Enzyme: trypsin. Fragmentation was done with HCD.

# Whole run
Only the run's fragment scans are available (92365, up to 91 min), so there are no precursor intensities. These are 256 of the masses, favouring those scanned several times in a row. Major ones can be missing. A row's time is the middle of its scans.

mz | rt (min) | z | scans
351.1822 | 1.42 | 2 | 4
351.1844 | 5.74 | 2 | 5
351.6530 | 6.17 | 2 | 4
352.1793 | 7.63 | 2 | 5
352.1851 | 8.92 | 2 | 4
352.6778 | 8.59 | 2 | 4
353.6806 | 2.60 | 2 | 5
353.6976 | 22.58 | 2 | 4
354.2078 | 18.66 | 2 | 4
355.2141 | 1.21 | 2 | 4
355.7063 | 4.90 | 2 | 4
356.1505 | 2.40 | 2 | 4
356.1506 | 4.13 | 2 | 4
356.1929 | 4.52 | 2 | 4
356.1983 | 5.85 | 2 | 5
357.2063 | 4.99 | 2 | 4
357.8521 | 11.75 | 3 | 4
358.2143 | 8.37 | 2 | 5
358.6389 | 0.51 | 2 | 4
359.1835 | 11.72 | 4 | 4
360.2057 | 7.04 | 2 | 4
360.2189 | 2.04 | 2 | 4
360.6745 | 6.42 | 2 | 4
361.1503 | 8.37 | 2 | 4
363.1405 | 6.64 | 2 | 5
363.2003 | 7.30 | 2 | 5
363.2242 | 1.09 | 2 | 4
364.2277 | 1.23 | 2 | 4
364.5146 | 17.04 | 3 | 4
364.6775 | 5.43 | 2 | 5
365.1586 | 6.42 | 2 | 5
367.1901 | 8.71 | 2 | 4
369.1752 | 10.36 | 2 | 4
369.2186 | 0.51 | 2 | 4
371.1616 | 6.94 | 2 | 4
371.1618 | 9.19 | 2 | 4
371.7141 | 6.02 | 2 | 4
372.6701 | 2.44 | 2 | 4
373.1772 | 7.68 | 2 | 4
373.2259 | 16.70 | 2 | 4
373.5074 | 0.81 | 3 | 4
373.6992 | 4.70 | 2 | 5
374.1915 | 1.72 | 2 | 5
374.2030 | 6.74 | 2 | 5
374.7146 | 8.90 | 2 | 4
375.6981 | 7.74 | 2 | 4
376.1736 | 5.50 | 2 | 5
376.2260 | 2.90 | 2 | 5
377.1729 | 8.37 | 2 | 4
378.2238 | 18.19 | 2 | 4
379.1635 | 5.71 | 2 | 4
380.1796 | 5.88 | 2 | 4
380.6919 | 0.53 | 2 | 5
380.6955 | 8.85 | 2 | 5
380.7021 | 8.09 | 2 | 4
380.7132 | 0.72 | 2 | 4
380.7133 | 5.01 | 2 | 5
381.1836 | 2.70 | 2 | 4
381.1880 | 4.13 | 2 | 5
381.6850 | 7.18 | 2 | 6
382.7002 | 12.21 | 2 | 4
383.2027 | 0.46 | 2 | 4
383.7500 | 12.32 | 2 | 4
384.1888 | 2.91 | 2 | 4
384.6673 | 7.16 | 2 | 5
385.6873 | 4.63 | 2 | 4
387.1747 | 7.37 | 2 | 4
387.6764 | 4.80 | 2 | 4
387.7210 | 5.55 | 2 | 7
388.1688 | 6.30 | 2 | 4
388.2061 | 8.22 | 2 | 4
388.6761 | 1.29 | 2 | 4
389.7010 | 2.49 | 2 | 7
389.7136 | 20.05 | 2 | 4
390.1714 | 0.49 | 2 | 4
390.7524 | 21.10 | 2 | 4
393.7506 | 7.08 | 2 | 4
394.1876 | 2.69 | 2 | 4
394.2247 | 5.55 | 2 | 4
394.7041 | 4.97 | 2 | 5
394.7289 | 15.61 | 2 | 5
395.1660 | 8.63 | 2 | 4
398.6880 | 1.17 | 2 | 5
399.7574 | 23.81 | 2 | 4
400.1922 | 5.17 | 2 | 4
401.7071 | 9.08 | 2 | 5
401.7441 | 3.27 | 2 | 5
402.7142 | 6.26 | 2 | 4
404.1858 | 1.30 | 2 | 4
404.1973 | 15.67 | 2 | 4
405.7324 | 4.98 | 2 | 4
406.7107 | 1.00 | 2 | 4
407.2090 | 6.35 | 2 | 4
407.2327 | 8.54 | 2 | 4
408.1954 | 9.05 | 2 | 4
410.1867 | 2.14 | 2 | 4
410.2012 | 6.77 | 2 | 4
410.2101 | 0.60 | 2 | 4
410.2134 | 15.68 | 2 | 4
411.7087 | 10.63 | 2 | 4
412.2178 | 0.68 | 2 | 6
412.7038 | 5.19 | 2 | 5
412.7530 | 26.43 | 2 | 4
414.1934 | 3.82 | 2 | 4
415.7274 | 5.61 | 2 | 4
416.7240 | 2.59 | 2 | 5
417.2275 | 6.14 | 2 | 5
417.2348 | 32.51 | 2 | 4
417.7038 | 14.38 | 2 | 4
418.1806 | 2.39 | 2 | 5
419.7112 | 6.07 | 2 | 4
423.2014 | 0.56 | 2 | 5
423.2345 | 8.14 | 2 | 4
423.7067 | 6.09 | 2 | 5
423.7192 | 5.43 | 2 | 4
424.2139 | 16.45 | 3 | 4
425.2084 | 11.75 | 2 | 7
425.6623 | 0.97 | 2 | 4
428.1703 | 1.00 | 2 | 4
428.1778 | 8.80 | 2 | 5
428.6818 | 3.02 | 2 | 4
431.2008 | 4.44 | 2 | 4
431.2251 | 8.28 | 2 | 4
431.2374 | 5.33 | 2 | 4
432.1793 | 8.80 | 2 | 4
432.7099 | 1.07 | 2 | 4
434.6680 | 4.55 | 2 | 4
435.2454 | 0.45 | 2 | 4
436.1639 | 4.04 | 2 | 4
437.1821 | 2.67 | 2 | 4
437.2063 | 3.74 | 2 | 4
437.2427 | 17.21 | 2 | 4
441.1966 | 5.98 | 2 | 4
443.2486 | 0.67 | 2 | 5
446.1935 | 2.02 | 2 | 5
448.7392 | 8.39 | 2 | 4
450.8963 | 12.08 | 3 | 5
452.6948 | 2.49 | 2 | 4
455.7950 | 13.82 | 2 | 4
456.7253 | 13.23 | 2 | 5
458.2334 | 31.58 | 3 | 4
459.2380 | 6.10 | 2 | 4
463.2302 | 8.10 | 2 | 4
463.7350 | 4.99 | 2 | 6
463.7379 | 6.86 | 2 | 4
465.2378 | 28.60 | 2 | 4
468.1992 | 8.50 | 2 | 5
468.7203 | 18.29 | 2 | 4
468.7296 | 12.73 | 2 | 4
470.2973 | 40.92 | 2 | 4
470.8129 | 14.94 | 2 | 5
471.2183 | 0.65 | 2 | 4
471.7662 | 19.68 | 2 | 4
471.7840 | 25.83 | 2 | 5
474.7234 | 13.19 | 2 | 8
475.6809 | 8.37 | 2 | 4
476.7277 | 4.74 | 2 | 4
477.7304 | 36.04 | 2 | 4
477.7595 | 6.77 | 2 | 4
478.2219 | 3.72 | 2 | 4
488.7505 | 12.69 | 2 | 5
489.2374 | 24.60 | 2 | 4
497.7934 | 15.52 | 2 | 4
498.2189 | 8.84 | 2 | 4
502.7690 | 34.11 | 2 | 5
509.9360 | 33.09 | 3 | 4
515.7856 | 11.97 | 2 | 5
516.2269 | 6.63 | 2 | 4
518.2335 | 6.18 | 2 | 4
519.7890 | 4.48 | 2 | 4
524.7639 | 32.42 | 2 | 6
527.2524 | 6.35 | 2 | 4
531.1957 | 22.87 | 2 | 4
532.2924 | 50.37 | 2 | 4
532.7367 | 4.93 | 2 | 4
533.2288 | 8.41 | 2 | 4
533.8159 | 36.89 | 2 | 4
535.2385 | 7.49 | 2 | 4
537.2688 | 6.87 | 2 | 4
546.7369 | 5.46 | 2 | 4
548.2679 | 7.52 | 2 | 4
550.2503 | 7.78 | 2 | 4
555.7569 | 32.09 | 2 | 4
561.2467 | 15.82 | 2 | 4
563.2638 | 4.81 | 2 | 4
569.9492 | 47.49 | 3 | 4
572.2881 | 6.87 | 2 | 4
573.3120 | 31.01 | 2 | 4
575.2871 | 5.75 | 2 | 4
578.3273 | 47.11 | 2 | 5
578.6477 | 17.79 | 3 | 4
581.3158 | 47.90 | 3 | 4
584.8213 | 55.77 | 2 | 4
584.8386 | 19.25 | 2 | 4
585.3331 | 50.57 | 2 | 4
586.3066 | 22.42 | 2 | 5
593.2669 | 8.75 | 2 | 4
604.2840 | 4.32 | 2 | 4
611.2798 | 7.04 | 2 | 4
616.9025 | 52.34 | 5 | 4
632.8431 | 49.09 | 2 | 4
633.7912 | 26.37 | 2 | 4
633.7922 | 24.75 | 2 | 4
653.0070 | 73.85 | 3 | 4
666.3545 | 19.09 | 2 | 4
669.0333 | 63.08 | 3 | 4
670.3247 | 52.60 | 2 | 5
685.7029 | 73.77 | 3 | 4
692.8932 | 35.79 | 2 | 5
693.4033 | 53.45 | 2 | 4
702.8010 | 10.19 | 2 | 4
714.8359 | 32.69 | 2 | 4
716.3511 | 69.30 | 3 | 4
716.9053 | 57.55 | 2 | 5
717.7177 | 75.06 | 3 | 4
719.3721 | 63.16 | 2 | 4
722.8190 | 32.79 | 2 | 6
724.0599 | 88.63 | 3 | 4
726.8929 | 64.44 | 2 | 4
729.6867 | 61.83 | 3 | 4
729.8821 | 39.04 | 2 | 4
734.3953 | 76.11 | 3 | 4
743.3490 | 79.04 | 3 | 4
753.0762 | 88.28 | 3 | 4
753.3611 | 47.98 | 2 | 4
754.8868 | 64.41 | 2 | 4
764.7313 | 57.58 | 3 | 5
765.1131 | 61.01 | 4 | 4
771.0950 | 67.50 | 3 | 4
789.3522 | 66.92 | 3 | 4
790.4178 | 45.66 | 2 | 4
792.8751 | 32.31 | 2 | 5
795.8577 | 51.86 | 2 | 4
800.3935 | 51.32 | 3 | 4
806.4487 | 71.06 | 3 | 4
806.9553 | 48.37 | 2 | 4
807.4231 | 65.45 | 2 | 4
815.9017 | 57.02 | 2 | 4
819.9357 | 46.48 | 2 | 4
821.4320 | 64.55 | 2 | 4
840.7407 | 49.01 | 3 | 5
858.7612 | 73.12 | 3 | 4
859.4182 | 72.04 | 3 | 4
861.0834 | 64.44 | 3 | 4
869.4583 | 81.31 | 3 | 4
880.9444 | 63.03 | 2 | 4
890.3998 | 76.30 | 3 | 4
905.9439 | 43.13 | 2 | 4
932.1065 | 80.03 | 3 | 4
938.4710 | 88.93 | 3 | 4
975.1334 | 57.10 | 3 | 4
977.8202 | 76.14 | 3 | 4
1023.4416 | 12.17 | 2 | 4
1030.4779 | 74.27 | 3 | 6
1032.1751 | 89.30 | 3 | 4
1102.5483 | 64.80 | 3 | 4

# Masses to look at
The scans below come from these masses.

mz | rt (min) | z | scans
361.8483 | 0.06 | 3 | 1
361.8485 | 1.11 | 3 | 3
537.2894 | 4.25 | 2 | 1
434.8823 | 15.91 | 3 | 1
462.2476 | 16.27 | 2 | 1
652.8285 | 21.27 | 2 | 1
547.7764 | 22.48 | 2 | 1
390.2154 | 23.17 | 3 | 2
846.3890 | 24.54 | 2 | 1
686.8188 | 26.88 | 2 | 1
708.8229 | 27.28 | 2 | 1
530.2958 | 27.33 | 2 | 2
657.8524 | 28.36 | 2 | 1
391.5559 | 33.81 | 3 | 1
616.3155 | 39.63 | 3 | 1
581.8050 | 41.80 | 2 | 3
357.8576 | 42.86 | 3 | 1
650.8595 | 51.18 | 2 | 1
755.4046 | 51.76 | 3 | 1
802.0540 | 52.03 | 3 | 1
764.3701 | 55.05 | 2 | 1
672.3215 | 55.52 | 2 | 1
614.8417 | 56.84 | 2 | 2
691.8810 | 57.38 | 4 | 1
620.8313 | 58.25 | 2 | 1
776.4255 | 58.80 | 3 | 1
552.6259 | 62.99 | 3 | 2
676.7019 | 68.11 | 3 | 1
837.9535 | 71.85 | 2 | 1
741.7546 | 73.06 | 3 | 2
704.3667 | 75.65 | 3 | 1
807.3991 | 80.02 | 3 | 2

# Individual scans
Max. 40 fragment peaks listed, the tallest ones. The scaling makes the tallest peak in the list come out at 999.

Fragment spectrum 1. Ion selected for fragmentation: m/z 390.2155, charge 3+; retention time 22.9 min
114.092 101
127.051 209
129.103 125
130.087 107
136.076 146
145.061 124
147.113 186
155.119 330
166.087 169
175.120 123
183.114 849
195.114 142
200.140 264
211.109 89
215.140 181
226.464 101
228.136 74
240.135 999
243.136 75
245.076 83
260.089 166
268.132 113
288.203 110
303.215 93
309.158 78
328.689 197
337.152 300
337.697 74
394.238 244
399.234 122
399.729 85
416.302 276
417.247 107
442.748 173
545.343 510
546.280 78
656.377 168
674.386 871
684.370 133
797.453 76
Candidate sequences:
  GNIN(-nh3)IEELRK (0.65)
  GN(-nh3)INIEELRK (0.10)
Too few site-determining ions to place the modification firmly.
Identified fragments, assuming the first:
147.113 y1
303.215 y2
416.302 y3
545.343 y4
674.386 y5
337.697 y5^2
394.238 y6^2
442.748 y7^2
129.103 y1-18
130.087 y1-17
200.140 y3-17^2
656.377 y5-18
328.689 y5-18^2
268.132 b3-17
399.234 int. ELR

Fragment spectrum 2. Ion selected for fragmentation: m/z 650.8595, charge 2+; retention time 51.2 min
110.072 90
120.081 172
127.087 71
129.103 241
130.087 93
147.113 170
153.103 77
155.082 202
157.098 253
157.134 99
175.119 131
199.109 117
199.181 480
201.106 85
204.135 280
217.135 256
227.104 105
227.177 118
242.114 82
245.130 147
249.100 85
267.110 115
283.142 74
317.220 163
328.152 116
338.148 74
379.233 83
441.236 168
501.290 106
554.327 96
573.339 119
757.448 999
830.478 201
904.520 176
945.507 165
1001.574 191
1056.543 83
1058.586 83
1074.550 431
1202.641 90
Candidate sequences:
  LIEDGSLGELVR (0.90)
Identified fragments:
175.119 y1
573.339 y5
830.478 y8
945.507 y9
1074.550 y10
227.177 b2
1056.543 y10-18
199.181 a2

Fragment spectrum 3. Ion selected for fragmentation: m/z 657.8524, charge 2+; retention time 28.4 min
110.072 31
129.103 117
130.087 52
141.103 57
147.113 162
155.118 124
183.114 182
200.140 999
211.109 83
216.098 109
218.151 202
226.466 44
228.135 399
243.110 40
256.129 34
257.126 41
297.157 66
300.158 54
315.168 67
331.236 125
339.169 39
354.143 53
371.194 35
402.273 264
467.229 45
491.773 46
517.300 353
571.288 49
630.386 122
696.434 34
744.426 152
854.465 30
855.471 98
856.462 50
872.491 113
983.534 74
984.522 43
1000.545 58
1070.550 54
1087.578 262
Candidate sequences:
  NLSQQNLN(deam)ALAK (0.99)
Identified fragments:
147.113 y1
218.151 y2
331.236 y3
402.273 y4
517.300 y5
630.386 y6
744.426 y7
872.491 y8
1000.545 y9
1087.578 y10
228.135 b2
315.168 b3
571.288 b5
129.103 y1-18
130.087 y1-17
855.471 y8-17
1070.550 y10-17
211.109 b2-17
297.157 b3-18
200.140 a2
216.098 int. SQ
243.110 int. QN
257.126 int. QQ
300.158 int. LN(deam)A
371.194 int. N(deam)ALA

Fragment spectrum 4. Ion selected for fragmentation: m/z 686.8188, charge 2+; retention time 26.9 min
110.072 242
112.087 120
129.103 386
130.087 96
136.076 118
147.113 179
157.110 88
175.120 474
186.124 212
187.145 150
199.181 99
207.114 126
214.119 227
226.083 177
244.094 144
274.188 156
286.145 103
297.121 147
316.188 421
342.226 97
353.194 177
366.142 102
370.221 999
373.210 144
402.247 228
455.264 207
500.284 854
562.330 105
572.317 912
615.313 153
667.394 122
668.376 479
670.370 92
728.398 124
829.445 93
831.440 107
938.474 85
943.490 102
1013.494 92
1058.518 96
Candidate sequences:
  ENADNTLDPEVR (0.99)
Identified fragments:
175.120 y1
274.188 y2
500.284 y4
615.313 y5
728.398 y6
829.445 y7
943.490 y8
1058.518 y9
244.094 b2
157.110 y1-18
226.083 b2-18
297.121 b3-18
112.087 Imm-R-17

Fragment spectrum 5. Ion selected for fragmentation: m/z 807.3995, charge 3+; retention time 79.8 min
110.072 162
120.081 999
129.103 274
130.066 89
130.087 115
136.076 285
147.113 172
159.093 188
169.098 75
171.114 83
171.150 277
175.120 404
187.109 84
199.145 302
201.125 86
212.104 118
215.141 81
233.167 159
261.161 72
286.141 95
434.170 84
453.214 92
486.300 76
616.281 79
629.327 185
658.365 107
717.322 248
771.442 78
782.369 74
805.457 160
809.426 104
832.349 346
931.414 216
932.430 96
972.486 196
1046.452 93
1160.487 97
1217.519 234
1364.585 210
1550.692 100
Candidate sequences:
  VVITGMGLVSVFGNDVDTYYDR (0.99)
Identified fragments:
175.120 y1
453.214 y3
616.281 y4
717.322 y5
832.349 y6
931.414 y7
1046.452 y8
1160.487 y9
1217.519 y10
1364.585 y11
1550.692 y13
199.145 b2
658.365 b7
771.442 b8
171.150 a2
169.098 int. VS-18
171.114 int. GL
187.109 int. VS
215.141 int. IT
434.170 int. FGND
120.081 Imm-F
136.076 Imm-Y

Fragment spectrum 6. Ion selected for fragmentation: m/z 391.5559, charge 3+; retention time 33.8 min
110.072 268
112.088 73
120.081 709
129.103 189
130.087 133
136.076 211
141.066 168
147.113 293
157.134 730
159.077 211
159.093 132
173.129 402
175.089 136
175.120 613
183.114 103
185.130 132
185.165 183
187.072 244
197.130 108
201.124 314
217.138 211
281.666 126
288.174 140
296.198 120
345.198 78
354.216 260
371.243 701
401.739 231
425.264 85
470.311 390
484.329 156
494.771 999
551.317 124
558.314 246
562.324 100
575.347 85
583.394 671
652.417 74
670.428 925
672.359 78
Candidate sequences:
  ALGELNPFRR (0.99)
Identified fragments:
175.120 y1
575.347 y4
288.174 y4^2
345.198 y5^2
401.739 y6^2
494.771 y8^2
551.317 y9^2
185.130 b2
558.314 y4-17
672.359 y5-17
157.134 a2
112.088 Imm-R-17
120.081 Imm-F

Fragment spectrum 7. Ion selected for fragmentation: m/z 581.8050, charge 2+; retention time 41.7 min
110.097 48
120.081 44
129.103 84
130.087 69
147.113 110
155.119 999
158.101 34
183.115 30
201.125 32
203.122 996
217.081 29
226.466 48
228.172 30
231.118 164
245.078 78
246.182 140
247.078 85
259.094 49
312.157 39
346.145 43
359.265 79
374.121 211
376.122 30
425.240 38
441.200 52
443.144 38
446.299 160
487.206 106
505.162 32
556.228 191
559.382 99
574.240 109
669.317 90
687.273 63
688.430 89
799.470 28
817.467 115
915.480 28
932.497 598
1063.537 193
Candidate sequences:
  VMDEELSIVK (0.75)
Identified fragments:
147.113 y1
246.182 y2
359.265 y3
446.299 y4
559.382 y5
688.430 y6
817.467 y7
932.497 y8
1063.537 y9
231.118 b2
346.145 b3
129.103 y1-18
130.087 y1-17
228.172 y2-18
203.122 a2
183.115 int. LS-18
201.125 int. LS
217.081 int. DE-28
245.078 int. DE
247.078 int. MD
259.094 int. EE
374.121 int. DEE
376.122 int. MDE
487.206 int. DEEL
505.162 int. MDEE

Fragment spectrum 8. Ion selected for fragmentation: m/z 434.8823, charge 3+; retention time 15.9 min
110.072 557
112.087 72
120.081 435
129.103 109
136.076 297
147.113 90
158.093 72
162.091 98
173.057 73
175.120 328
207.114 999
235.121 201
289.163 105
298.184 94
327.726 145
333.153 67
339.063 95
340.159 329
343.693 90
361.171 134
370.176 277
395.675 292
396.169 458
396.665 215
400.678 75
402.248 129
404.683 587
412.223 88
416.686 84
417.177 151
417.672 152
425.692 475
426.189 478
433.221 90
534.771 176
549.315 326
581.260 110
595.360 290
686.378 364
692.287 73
Candidate sequences:
  SFSGTHHFLGGR (0.99)
Identified fragments:
175.120 y1
289.163 y3
402.248 y4
549.315 y5
686.378 y6
343.693 y6^2
412.223 y7^2
534.771 y10^2
158.093 y1-17
207.114 a2
110.072 Imm-H
112.087 Imm-R-17
120.081 Imm-F

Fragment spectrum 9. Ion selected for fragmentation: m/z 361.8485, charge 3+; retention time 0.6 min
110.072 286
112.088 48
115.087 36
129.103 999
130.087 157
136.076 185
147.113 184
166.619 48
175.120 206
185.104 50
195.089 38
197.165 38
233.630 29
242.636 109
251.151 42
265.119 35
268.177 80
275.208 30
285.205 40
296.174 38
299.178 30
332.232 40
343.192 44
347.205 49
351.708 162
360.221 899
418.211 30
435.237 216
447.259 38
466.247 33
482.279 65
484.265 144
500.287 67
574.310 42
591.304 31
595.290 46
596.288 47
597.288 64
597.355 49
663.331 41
Candidate sequences:
  KYETDDGKK (0.85)
  KYESDEGKK (0.05)
More than one peptide fits the precursor and some of the fragments.
Identified fragments, assuming the first:
147.113 y1
275.208 y2
332.232 y3
166.619 y3^2
447.259 y4
663.331 y6
129.103 y1-18
130.087 y1-17
136.076 Imm-Y

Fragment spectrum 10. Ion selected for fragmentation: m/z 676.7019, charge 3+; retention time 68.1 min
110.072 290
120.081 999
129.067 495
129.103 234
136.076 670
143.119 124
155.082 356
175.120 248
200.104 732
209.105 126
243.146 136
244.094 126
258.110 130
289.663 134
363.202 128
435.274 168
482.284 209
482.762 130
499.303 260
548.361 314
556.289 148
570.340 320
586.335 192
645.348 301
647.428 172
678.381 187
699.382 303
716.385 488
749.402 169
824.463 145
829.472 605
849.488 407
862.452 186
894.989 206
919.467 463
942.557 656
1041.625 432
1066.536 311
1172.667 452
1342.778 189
Candidate sequences:
  HAILLVSDIFGYEAPNLR (0.99)
Identified fragments:
175.120 y1
499.303 y4
570.340 y5
699.382 y6
862.452 y7
919.467 y8
1066.536 y9
209.105 b2
435.274 b4
548.361 b5
647.428 b6
849.488 b8
110.072 Imm-H
120.081 Imm-F
136.076 Imm-Y

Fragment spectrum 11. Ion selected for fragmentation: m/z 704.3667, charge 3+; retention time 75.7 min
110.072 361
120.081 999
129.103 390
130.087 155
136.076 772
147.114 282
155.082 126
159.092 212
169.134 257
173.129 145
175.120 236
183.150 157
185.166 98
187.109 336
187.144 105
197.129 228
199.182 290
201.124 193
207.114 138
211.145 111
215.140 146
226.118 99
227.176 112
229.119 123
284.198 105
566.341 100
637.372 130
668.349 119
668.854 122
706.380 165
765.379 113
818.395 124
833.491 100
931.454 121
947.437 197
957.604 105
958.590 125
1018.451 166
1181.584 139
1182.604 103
Candidate sequences:
  DVPVGQAIAITVEEADDIQK (0.60)
Identified fragments:
147.114 y1
818.395 y7
947.437 y8
129.103 y1-18
130.087 y1-17
187.109 a2

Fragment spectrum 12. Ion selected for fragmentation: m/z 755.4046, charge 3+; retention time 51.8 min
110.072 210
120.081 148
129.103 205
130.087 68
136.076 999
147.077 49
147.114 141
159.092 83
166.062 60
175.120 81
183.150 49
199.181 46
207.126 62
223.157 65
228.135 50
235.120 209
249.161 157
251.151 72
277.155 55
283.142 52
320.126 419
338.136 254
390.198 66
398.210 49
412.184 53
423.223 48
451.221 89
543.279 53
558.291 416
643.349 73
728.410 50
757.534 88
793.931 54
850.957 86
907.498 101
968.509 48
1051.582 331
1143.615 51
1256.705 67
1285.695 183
Candidate sequences:
  SSYILNSTLPHPSLPVPANEK (0.90)
Identified fragments:
147.114 y1
390.198 y3
558.291 y5
1051.582 y10
1285.695 y12
643.349 y12^2
793.931 y15^2
850.957 y16^2
907.498 y17^2
338.136 b3
451.221 b4
129.103 y1-18
130.087 y1-17
320.126 b3-18
147.077 a2
423.223 a4
207.126 int. PH-28
228.135 int. LN
235.120 int. PH
249.161 int. YI-28
277.155 int. YI
283.142 int. PAN
412.184 int. PANE
110.072 Imm-H
136.076 Imm-Y

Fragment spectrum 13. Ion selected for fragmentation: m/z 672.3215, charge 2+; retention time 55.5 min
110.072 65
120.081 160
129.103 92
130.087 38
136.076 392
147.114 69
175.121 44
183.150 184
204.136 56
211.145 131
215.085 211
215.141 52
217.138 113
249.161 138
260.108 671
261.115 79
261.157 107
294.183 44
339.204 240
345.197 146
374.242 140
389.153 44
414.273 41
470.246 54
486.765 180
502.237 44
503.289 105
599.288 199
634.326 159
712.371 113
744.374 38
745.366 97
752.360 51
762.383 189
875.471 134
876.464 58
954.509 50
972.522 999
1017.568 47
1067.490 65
Candidate sequences:
  YLDSLDVEDFK (0.90)
Identified fragments:
147.114 y1
294.183 y2
752.360 y6
1067.490 y9
129.103 y1-18
130.087 y1-17
249.161 a2
120.081 Imm-F
136.076 Imm-Y

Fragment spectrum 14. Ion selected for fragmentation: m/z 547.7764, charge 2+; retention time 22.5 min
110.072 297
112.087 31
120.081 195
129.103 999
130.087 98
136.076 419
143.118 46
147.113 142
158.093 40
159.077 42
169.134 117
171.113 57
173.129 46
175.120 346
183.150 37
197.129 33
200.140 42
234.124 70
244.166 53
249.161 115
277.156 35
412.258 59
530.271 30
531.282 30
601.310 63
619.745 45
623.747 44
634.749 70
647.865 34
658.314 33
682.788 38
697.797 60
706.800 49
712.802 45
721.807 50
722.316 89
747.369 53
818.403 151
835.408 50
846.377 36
Candidate sequences:
  YLASEDQIR (0.99)
Identified fragments:
175.120 y1
747.369 y6
818.403 y7
277.156 b2
158.093 y1-17
249.161 a2
112.087 Imm-R-17
136.076 Imm-Y

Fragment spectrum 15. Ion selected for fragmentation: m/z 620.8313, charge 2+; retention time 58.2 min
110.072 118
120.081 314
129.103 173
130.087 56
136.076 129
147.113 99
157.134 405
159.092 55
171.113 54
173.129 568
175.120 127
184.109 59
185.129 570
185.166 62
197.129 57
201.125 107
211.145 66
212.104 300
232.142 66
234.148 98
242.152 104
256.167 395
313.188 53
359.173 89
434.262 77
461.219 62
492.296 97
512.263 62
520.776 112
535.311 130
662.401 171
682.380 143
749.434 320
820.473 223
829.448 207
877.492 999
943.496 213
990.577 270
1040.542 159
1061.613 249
Candidate sequences:
  SIPNFFTSLSK (0.99)
Identified fragments:
147.113 y1
234.148 y2
434.262 y4
535.311 y5
682.380 y6
829.448 y7
943.496 y8
1040.542 y9
520.776 y9^2
201.125 b2
129.103 y1-18
130.087 y1-17
512.263 y9-17^2
173.129 a2
359.173 int. PNF
120.081 Imm-F

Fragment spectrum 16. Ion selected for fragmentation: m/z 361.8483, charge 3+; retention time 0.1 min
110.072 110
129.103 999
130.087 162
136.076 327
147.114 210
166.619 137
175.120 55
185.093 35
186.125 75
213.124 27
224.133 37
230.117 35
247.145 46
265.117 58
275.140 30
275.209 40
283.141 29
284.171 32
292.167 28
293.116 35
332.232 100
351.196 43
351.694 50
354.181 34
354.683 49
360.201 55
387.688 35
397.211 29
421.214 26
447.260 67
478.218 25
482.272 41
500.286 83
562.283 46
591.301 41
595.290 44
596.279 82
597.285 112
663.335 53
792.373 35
Same precursor as scan 9. The peaks in common include scan 9's y1, y2, y3, y3^2, y4 and y6.
Candidate sequences:
  KYETDDGKK (0.99)
Identified fragments:
147.114 y1
275.209 y2
332.232 y3
166.619 y3^2
447.260 y4
224.133 y4^2
562.283 y5
663.335 y6
792.373 y7
478.218 y8^2
292.167 b2
421.214 b3
129.103 y1-18
130.087 y1-17
387.688 y7-18^2
275.140 b2-17
136.076 Imm-Y

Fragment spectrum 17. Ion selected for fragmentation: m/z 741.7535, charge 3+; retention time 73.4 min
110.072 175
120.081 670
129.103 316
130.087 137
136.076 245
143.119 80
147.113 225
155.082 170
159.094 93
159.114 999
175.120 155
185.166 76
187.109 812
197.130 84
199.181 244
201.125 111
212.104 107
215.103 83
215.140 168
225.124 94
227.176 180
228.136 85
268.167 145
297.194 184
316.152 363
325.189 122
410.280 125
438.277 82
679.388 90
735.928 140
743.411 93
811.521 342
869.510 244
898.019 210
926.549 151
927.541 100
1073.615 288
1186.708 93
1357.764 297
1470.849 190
Candidate sequences:
  SVELGPGILGNIFDGIQRPLK (0.99)
Identified fragments:
147.113 y1
811.521 y7
926.549 y8
1073.615 y9
1186.708 y10
1357.764 y12
679.388 y12^2
1470.849 y13
735.928 y13^2
869.510 y16^2
898.019 y17^2
187.109 b2
316.152 b3
129.103 y1-18
130.087 y1-17
159.114 a2
155.082 int. GP
199.181 int. IL-28
212.104 int. GPG
227.176 int. IL
228.136 int. NI
268.167 int. LGP
325.189 int. LGPG
438.277 int. PGILG
120.081 Imm-F

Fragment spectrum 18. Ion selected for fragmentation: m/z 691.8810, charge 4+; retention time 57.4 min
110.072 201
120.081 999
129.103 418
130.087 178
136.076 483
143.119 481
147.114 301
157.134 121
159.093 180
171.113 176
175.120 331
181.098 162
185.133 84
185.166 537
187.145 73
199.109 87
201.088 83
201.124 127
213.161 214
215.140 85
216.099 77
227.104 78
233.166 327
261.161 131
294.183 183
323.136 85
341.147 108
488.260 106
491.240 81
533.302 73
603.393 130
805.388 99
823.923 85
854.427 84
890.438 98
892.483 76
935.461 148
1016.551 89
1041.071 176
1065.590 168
Candidate sequences:
  LVEAASIPTVTLFNKDPNNHPFVIK (0.90)
Identified fragments:
147.114 y1
603.393 y5
1065.590 y9
533.302 y9^2
892.483 y15^2
1041.071 y18^2
213.161 b2
129.103 y1-18
130.087 y1-17
185.166 a2
110.072 Imm-H
120.081 Imm-F

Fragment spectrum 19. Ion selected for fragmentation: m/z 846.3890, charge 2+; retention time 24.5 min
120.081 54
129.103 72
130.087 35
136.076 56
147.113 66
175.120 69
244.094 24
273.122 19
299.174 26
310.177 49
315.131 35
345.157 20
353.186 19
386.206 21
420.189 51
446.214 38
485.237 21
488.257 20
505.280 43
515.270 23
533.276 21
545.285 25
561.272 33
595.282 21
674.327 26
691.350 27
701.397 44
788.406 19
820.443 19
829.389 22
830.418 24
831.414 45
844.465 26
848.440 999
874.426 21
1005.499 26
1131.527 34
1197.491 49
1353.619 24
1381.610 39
Candidate sequences:
  RYTENGMSEELAYK via the M+1 peak (0.60)
Identified fragments:
147.113 y1
310.177 y2
1197.491 b10
1381.610 b12
129.103 y1-18
130.087 y1-17
1353.619 y12-18
136.076 Imm-Y

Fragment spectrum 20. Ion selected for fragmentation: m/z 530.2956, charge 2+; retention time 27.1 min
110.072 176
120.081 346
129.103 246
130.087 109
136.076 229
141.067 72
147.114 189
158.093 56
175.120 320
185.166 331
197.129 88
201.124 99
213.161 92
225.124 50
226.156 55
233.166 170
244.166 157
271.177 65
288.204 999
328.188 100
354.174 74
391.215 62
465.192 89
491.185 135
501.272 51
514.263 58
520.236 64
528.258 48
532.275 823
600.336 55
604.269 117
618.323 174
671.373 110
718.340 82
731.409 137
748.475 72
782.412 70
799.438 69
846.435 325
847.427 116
Candidate sequences:
  LFQAVEQPK (0.99)
Identified fragments:
147.114 y1
244.166 y2
501.272 y4
600.336 y5
671.373 y6
799.438 y7
129.103 y1-18
130.087 y1-17
226.156 y2-18
782.412 y7-17
391.215 y7-18^2
233.166 a2
120.081 Imm-F

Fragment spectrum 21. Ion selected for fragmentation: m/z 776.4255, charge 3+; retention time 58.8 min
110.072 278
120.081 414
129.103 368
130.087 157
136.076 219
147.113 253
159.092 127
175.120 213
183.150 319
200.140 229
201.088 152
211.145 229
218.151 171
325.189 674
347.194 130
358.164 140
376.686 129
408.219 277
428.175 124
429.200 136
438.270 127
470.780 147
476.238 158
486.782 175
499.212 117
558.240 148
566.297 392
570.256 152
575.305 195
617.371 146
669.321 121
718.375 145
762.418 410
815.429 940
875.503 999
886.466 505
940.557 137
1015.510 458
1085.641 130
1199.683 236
Candidate sequences:
  LSLHDPVLPLNIEAPSNEAAVK (0.98)
Identified fragments:
147.113 y1
718.375 y7
815.429 y8
408.219 y8^2
886.466 y9
1015.510 y10
566.297 b5
762.418 b7
875.503 b8
486.782 b9^2
1085.641 b10
1199.683 b11
129.103 y1-18
130.087 y1-17
183.150 int. LP-28
201.088 int. EA
211.145 int. LP
325.189 int. PLN
438.270 int. LPLN
570.256 int. PSNEAA
110.072 Imm-H

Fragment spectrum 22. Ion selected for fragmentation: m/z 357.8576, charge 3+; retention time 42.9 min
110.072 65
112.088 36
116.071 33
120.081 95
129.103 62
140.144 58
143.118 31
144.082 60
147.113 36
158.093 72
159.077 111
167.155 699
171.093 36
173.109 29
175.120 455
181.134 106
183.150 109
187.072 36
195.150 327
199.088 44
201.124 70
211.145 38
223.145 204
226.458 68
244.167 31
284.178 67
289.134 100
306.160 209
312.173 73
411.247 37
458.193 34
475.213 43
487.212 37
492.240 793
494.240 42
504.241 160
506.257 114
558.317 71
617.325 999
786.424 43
Candidate sequences:
  DAVDLFHVR (0.99)
Identified fragments:
175.120 y1
411.247 y3
558.317 y4
786.424 y6
187.072 b2
158.093 y1-17
159.077 a2
110.072 Imm-H
112.088 Imm-R-17
120.081 Imm-F

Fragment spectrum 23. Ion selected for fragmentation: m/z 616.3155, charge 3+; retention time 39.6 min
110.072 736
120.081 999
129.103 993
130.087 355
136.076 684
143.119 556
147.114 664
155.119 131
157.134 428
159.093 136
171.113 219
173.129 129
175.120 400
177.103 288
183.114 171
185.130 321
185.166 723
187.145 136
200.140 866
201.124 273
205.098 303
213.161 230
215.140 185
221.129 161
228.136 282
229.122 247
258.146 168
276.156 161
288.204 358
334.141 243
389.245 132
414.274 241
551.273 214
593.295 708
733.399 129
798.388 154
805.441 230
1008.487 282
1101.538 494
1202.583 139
Candidate sequences:
  IVGFEVTPNSINHEYK (0.90)
Identified fragments:
147.114 y1
1101.538 y9
551.273 y9^2
1202.583 y10
213.161 b2
129.103 y1-18
130.087 y1-17
185.166 a2
334.141 int. GFE
110.072 Imm-H
120.081 Imm-F
136.076 Imm-Y

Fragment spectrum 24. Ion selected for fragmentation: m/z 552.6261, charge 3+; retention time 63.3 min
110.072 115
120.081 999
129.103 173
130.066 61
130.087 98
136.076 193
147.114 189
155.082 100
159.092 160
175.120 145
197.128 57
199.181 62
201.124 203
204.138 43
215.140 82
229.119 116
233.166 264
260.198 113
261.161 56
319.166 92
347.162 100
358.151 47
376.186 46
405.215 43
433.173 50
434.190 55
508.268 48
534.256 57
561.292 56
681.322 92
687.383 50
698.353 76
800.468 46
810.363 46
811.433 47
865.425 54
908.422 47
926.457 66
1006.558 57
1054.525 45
Candidate sequences:
  FLDILQDLHGEDLK (0.99)
Identified fragments:
147.114 y1
260.198 y2
561.292 y5
698.353 y6
811.433 y7
926.457 y8
1054.525 y9
261.161 b2
376.186 b3
129.103 y1-18
130.087 y1-17
681.322 y6-17
233.166 a2
201.124 int. LD-28
229.119 int. LD
110.072 Imm-H
120.081 Imm-F

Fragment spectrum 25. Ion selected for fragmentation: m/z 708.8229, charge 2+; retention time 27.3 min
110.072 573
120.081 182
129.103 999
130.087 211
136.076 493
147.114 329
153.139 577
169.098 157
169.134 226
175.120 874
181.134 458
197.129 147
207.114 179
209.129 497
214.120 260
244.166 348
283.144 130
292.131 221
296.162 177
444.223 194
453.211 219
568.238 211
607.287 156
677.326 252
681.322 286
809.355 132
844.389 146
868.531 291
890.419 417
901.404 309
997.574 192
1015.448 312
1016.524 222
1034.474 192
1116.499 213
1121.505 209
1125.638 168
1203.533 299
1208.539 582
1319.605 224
Candidate sequences:
  VNSTNGYIDYDR (0.99)
Identified fragments:
175.120 y1
453.211 y3
568.238 y4
681.322 y5
844.389 y6
901.404 y7
1015.448 y8
1116.499 y9
1203.533 y10
214.120 b2
283.144 b3-18
136.076 Imm-Y

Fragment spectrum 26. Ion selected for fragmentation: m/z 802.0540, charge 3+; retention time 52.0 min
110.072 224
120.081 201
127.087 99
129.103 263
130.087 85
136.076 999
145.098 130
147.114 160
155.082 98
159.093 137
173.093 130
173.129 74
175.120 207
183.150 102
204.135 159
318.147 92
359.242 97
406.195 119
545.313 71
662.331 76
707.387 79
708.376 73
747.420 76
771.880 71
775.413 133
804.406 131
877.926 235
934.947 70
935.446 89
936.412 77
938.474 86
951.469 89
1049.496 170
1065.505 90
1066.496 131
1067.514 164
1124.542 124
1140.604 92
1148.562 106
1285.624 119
Candidate sequences:
  ATYSLNPDGTVHVLNETWSDGK (0.99)
Identified fragments:
147.114 y1
204.135 y2
406.195 y4
936.412 y8
1049.496 y9
1148.562 y10
1285.624 y11
771.880 y14^2
877.926 y16^2
934.947 y17^2
173.093 b2
129.103 y1-18
130.087 y1-17
155.082 b2-18
318.147 b3-18
145.098 a2
110.072 Imm-H
136.076 Imm-Y
159.093 Imm-W
935.446 y17^2 iso1

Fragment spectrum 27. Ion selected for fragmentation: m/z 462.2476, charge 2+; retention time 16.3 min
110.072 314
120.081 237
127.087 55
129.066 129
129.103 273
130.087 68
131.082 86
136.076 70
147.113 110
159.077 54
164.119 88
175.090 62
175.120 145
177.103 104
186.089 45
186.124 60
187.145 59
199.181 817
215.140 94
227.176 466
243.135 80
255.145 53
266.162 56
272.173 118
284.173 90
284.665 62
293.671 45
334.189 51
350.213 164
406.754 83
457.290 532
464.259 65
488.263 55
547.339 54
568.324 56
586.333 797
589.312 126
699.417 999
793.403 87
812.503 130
Candidate sequences:
  MAVVHNPR (0.20)
  LTSASAM(ox)VK (0.15)
More than one peptide fits the precursor and some of the fragments.
Identified fragments, assuming the first:
175.120 y1
272.173 y2
255.145 y2-17
175.090 a2
110.072 Imm-H

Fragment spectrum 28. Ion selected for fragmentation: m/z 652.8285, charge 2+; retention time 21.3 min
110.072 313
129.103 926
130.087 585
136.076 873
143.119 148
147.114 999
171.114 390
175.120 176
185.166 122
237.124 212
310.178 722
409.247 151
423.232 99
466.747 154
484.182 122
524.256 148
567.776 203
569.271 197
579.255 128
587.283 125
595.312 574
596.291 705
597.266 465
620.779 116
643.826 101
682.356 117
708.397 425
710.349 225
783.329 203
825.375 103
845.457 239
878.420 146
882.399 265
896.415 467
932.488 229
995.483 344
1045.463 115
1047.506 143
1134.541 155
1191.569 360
Candidate sequences:
  IGSDSHLGEVYK (0.99)
Identified fragments:
147.114 y1
310.178 y2
409.247 y3
595.312 y5
708.397 y6
845.457 y7
423.232 y7^2
932.488 y8
466.747 y8^2
1047.506 y9
524.256 y9^2
1134.541 y10
567.776 y10^2
1191.569 y11
596.291 y11^2
171.114 b2
597.266 b6
710.349 b7
896.415 b9
995.483 b10
129.103 y1-18
130.087 y1-17
587.283 y11-18^2
579.255 b6-18
143.119 a2
569.271 a6
682.356 a7
643.826 prec-18^2
110.072 Imm-H
136.076 Imm-Y

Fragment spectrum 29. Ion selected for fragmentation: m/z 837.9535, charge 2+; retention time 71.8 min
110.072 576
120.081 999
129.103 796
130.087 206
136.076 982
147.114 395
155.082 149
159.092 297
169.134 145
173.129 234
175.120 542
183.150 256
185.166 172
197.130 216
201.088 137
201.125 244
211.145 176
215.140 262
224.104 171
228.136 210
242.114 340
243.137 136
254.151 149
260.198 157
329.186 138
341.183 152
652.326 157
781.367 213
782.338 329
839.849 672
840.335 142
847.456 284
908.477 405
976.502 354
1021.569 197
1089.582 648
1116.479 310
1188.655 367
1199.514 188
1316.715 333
Candidate sequences:
  ASTVQVLESLLETER (0.90)
Identified fragments:
175.120 y1
847.456 y7
976.502 y8
1089.582 y9
1188.655 y10
1316.715 y11
242.114 b3-18
341.183 b4-18
329.186 int. TVQ
Another precursor seems to contribute: MVHNGIEYGDMQLIAEAYDVLK, charge 3, m/z 837.07; its peaks: y1 147.114, y2 260.198, b6 652.326, b7 781.367, y8 908.477, y9 1021.569, b10 1116.479

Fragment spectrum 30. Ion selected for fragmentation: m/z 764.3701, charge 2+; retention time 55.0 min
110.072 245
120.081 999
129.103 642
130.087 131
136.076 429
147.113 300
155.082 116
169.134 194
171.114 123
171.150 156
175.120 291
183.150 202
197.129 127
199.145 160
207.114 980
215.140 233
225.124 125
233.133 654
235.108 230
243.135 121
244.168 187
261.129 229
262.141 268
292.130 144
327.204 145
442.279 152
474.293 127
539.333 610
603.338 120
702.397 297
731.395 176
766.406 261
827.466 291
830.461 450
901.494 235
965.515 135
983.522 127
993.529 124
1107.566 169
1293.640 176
Candidate sequences:
  SFGENYVQELVDK (0.99)
Identified fragments:
147.113 y1
262.141 y2
474.293 y4
603.338 y5
731.395 y6
830.461 y7
993.529 y8
1107.566 y9
1293.640 y11
235.108 b2
292.130 b3
129.103 y1-18
130.087 y1-17
207.114 a2
215.140 int. EL-28
225.124 int. EL-18
243.135 int. EL
120.081 Imm-F
136.076 Imm-Y
Another precursor seems to contribute: M(ox)IPTKPMVVETFAQYPPLGR, charge 3, m/z 764.40; its peaks: y1 175.120, b2 261.129, y4 442.279, y5 539.333, y6 702.397, y8 901.494

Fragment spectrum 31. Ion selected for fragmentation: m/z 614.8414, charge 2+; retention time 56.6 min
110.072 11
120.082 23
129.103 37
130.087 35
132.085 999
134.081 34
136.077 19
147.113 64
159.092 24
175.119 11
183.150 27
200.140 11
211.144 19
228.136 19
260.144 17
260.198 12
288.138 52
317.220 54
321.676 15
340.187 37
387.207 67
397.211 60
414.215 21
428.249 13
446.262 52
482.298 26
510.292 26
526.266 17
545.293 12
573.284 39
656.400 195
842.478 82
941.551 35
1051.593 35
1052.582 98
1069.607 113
Candidate sequences:
  GPLESVSIGEIK (0.80)
Identified fragments:
147.113 y1
260.198 y2
446.262 y4
397.211 b4
129.103 y1-18
130.087 y1-17
428.249 y4-18

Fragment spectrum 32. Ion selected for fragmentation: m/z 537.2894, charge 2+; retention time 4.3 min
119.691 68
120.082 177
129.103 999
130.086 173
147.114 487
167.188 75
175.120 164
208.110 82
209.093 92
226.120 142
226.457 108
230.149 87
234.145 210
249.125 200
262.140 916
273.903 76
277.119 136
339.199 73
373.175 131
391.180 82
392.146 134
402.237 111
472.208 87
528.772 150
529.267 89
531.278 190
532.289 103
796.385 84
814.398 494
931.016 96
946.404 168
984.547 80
Candidate sequences: unidentified

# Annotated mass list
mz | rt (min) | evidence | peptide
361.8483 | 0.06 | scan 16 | KYETDDGKK
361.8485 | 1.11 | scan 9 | KYETDDGKK
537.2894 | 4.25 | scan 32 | no label
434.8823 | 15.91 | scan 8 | SFSGTHHFLGGR
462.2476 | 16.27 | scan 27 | MAVVHNPR (only a guess)
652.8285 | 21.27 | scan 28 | IGSDSHLGEVYK
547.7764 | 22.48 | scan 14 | YLASEDQIR
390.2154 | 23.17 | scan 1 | GNIN(-nh3)IEELRK (uncertain)
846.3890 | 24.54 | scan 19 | RYTENGMSEELAYK via the M+1 peak (uncertain)
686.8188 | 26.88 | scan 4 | ENADNTLDPEVR
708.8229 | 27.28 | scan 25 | VNSTNGYIDYDR
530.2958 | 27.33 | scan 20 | LFQAVEQPK
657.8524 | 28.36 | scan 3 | NLSQQNLN(deam)ALAK
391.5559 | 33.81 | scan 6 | ALGELNPFRR
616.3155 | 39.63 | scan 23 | IVGFEVTPNSINHEYK
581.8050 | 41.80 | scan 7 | VMDEELSIVK (uncertain)
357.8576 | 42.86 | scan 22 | DAVDLFHVR
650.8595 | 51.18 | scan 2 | LIEDGSLGELVR
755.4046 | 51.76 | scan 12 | SSYILNSTLPHPSLPVPANEK
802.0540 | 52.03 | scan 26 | ATYSLNPDGTVHVLNETWSDGK
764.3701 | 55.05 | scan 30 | SFGENYVQELVDK
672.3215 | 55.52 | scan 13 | YLDSLDVEDFK
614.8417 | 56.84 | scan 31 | GPLESVSIGEIK (uncertain)
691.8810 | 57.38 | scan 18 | LVEAASIPTVTLFNKDPNNHPFVIK
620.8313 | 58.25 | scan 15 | SIPNFFTSLSK
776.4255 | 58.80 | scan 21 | LSLHDPVLPLNIEAPSNEAAVK
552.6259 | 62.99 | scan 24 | FLDILQDLHGEDLK
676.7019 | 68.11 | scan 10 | HAILLVSDIFGYEAPNLR
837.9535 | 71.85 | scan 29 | ASTVQVLESLLETER
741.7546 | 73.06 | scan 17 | SVELGPGILGNIFDGIQRPLK
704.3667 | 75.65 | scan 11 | DVPVGQAIAITVEEADDIQK (uncertain)
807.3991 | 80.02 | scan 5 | VVITGMGLVSVFGNDVDTYYDR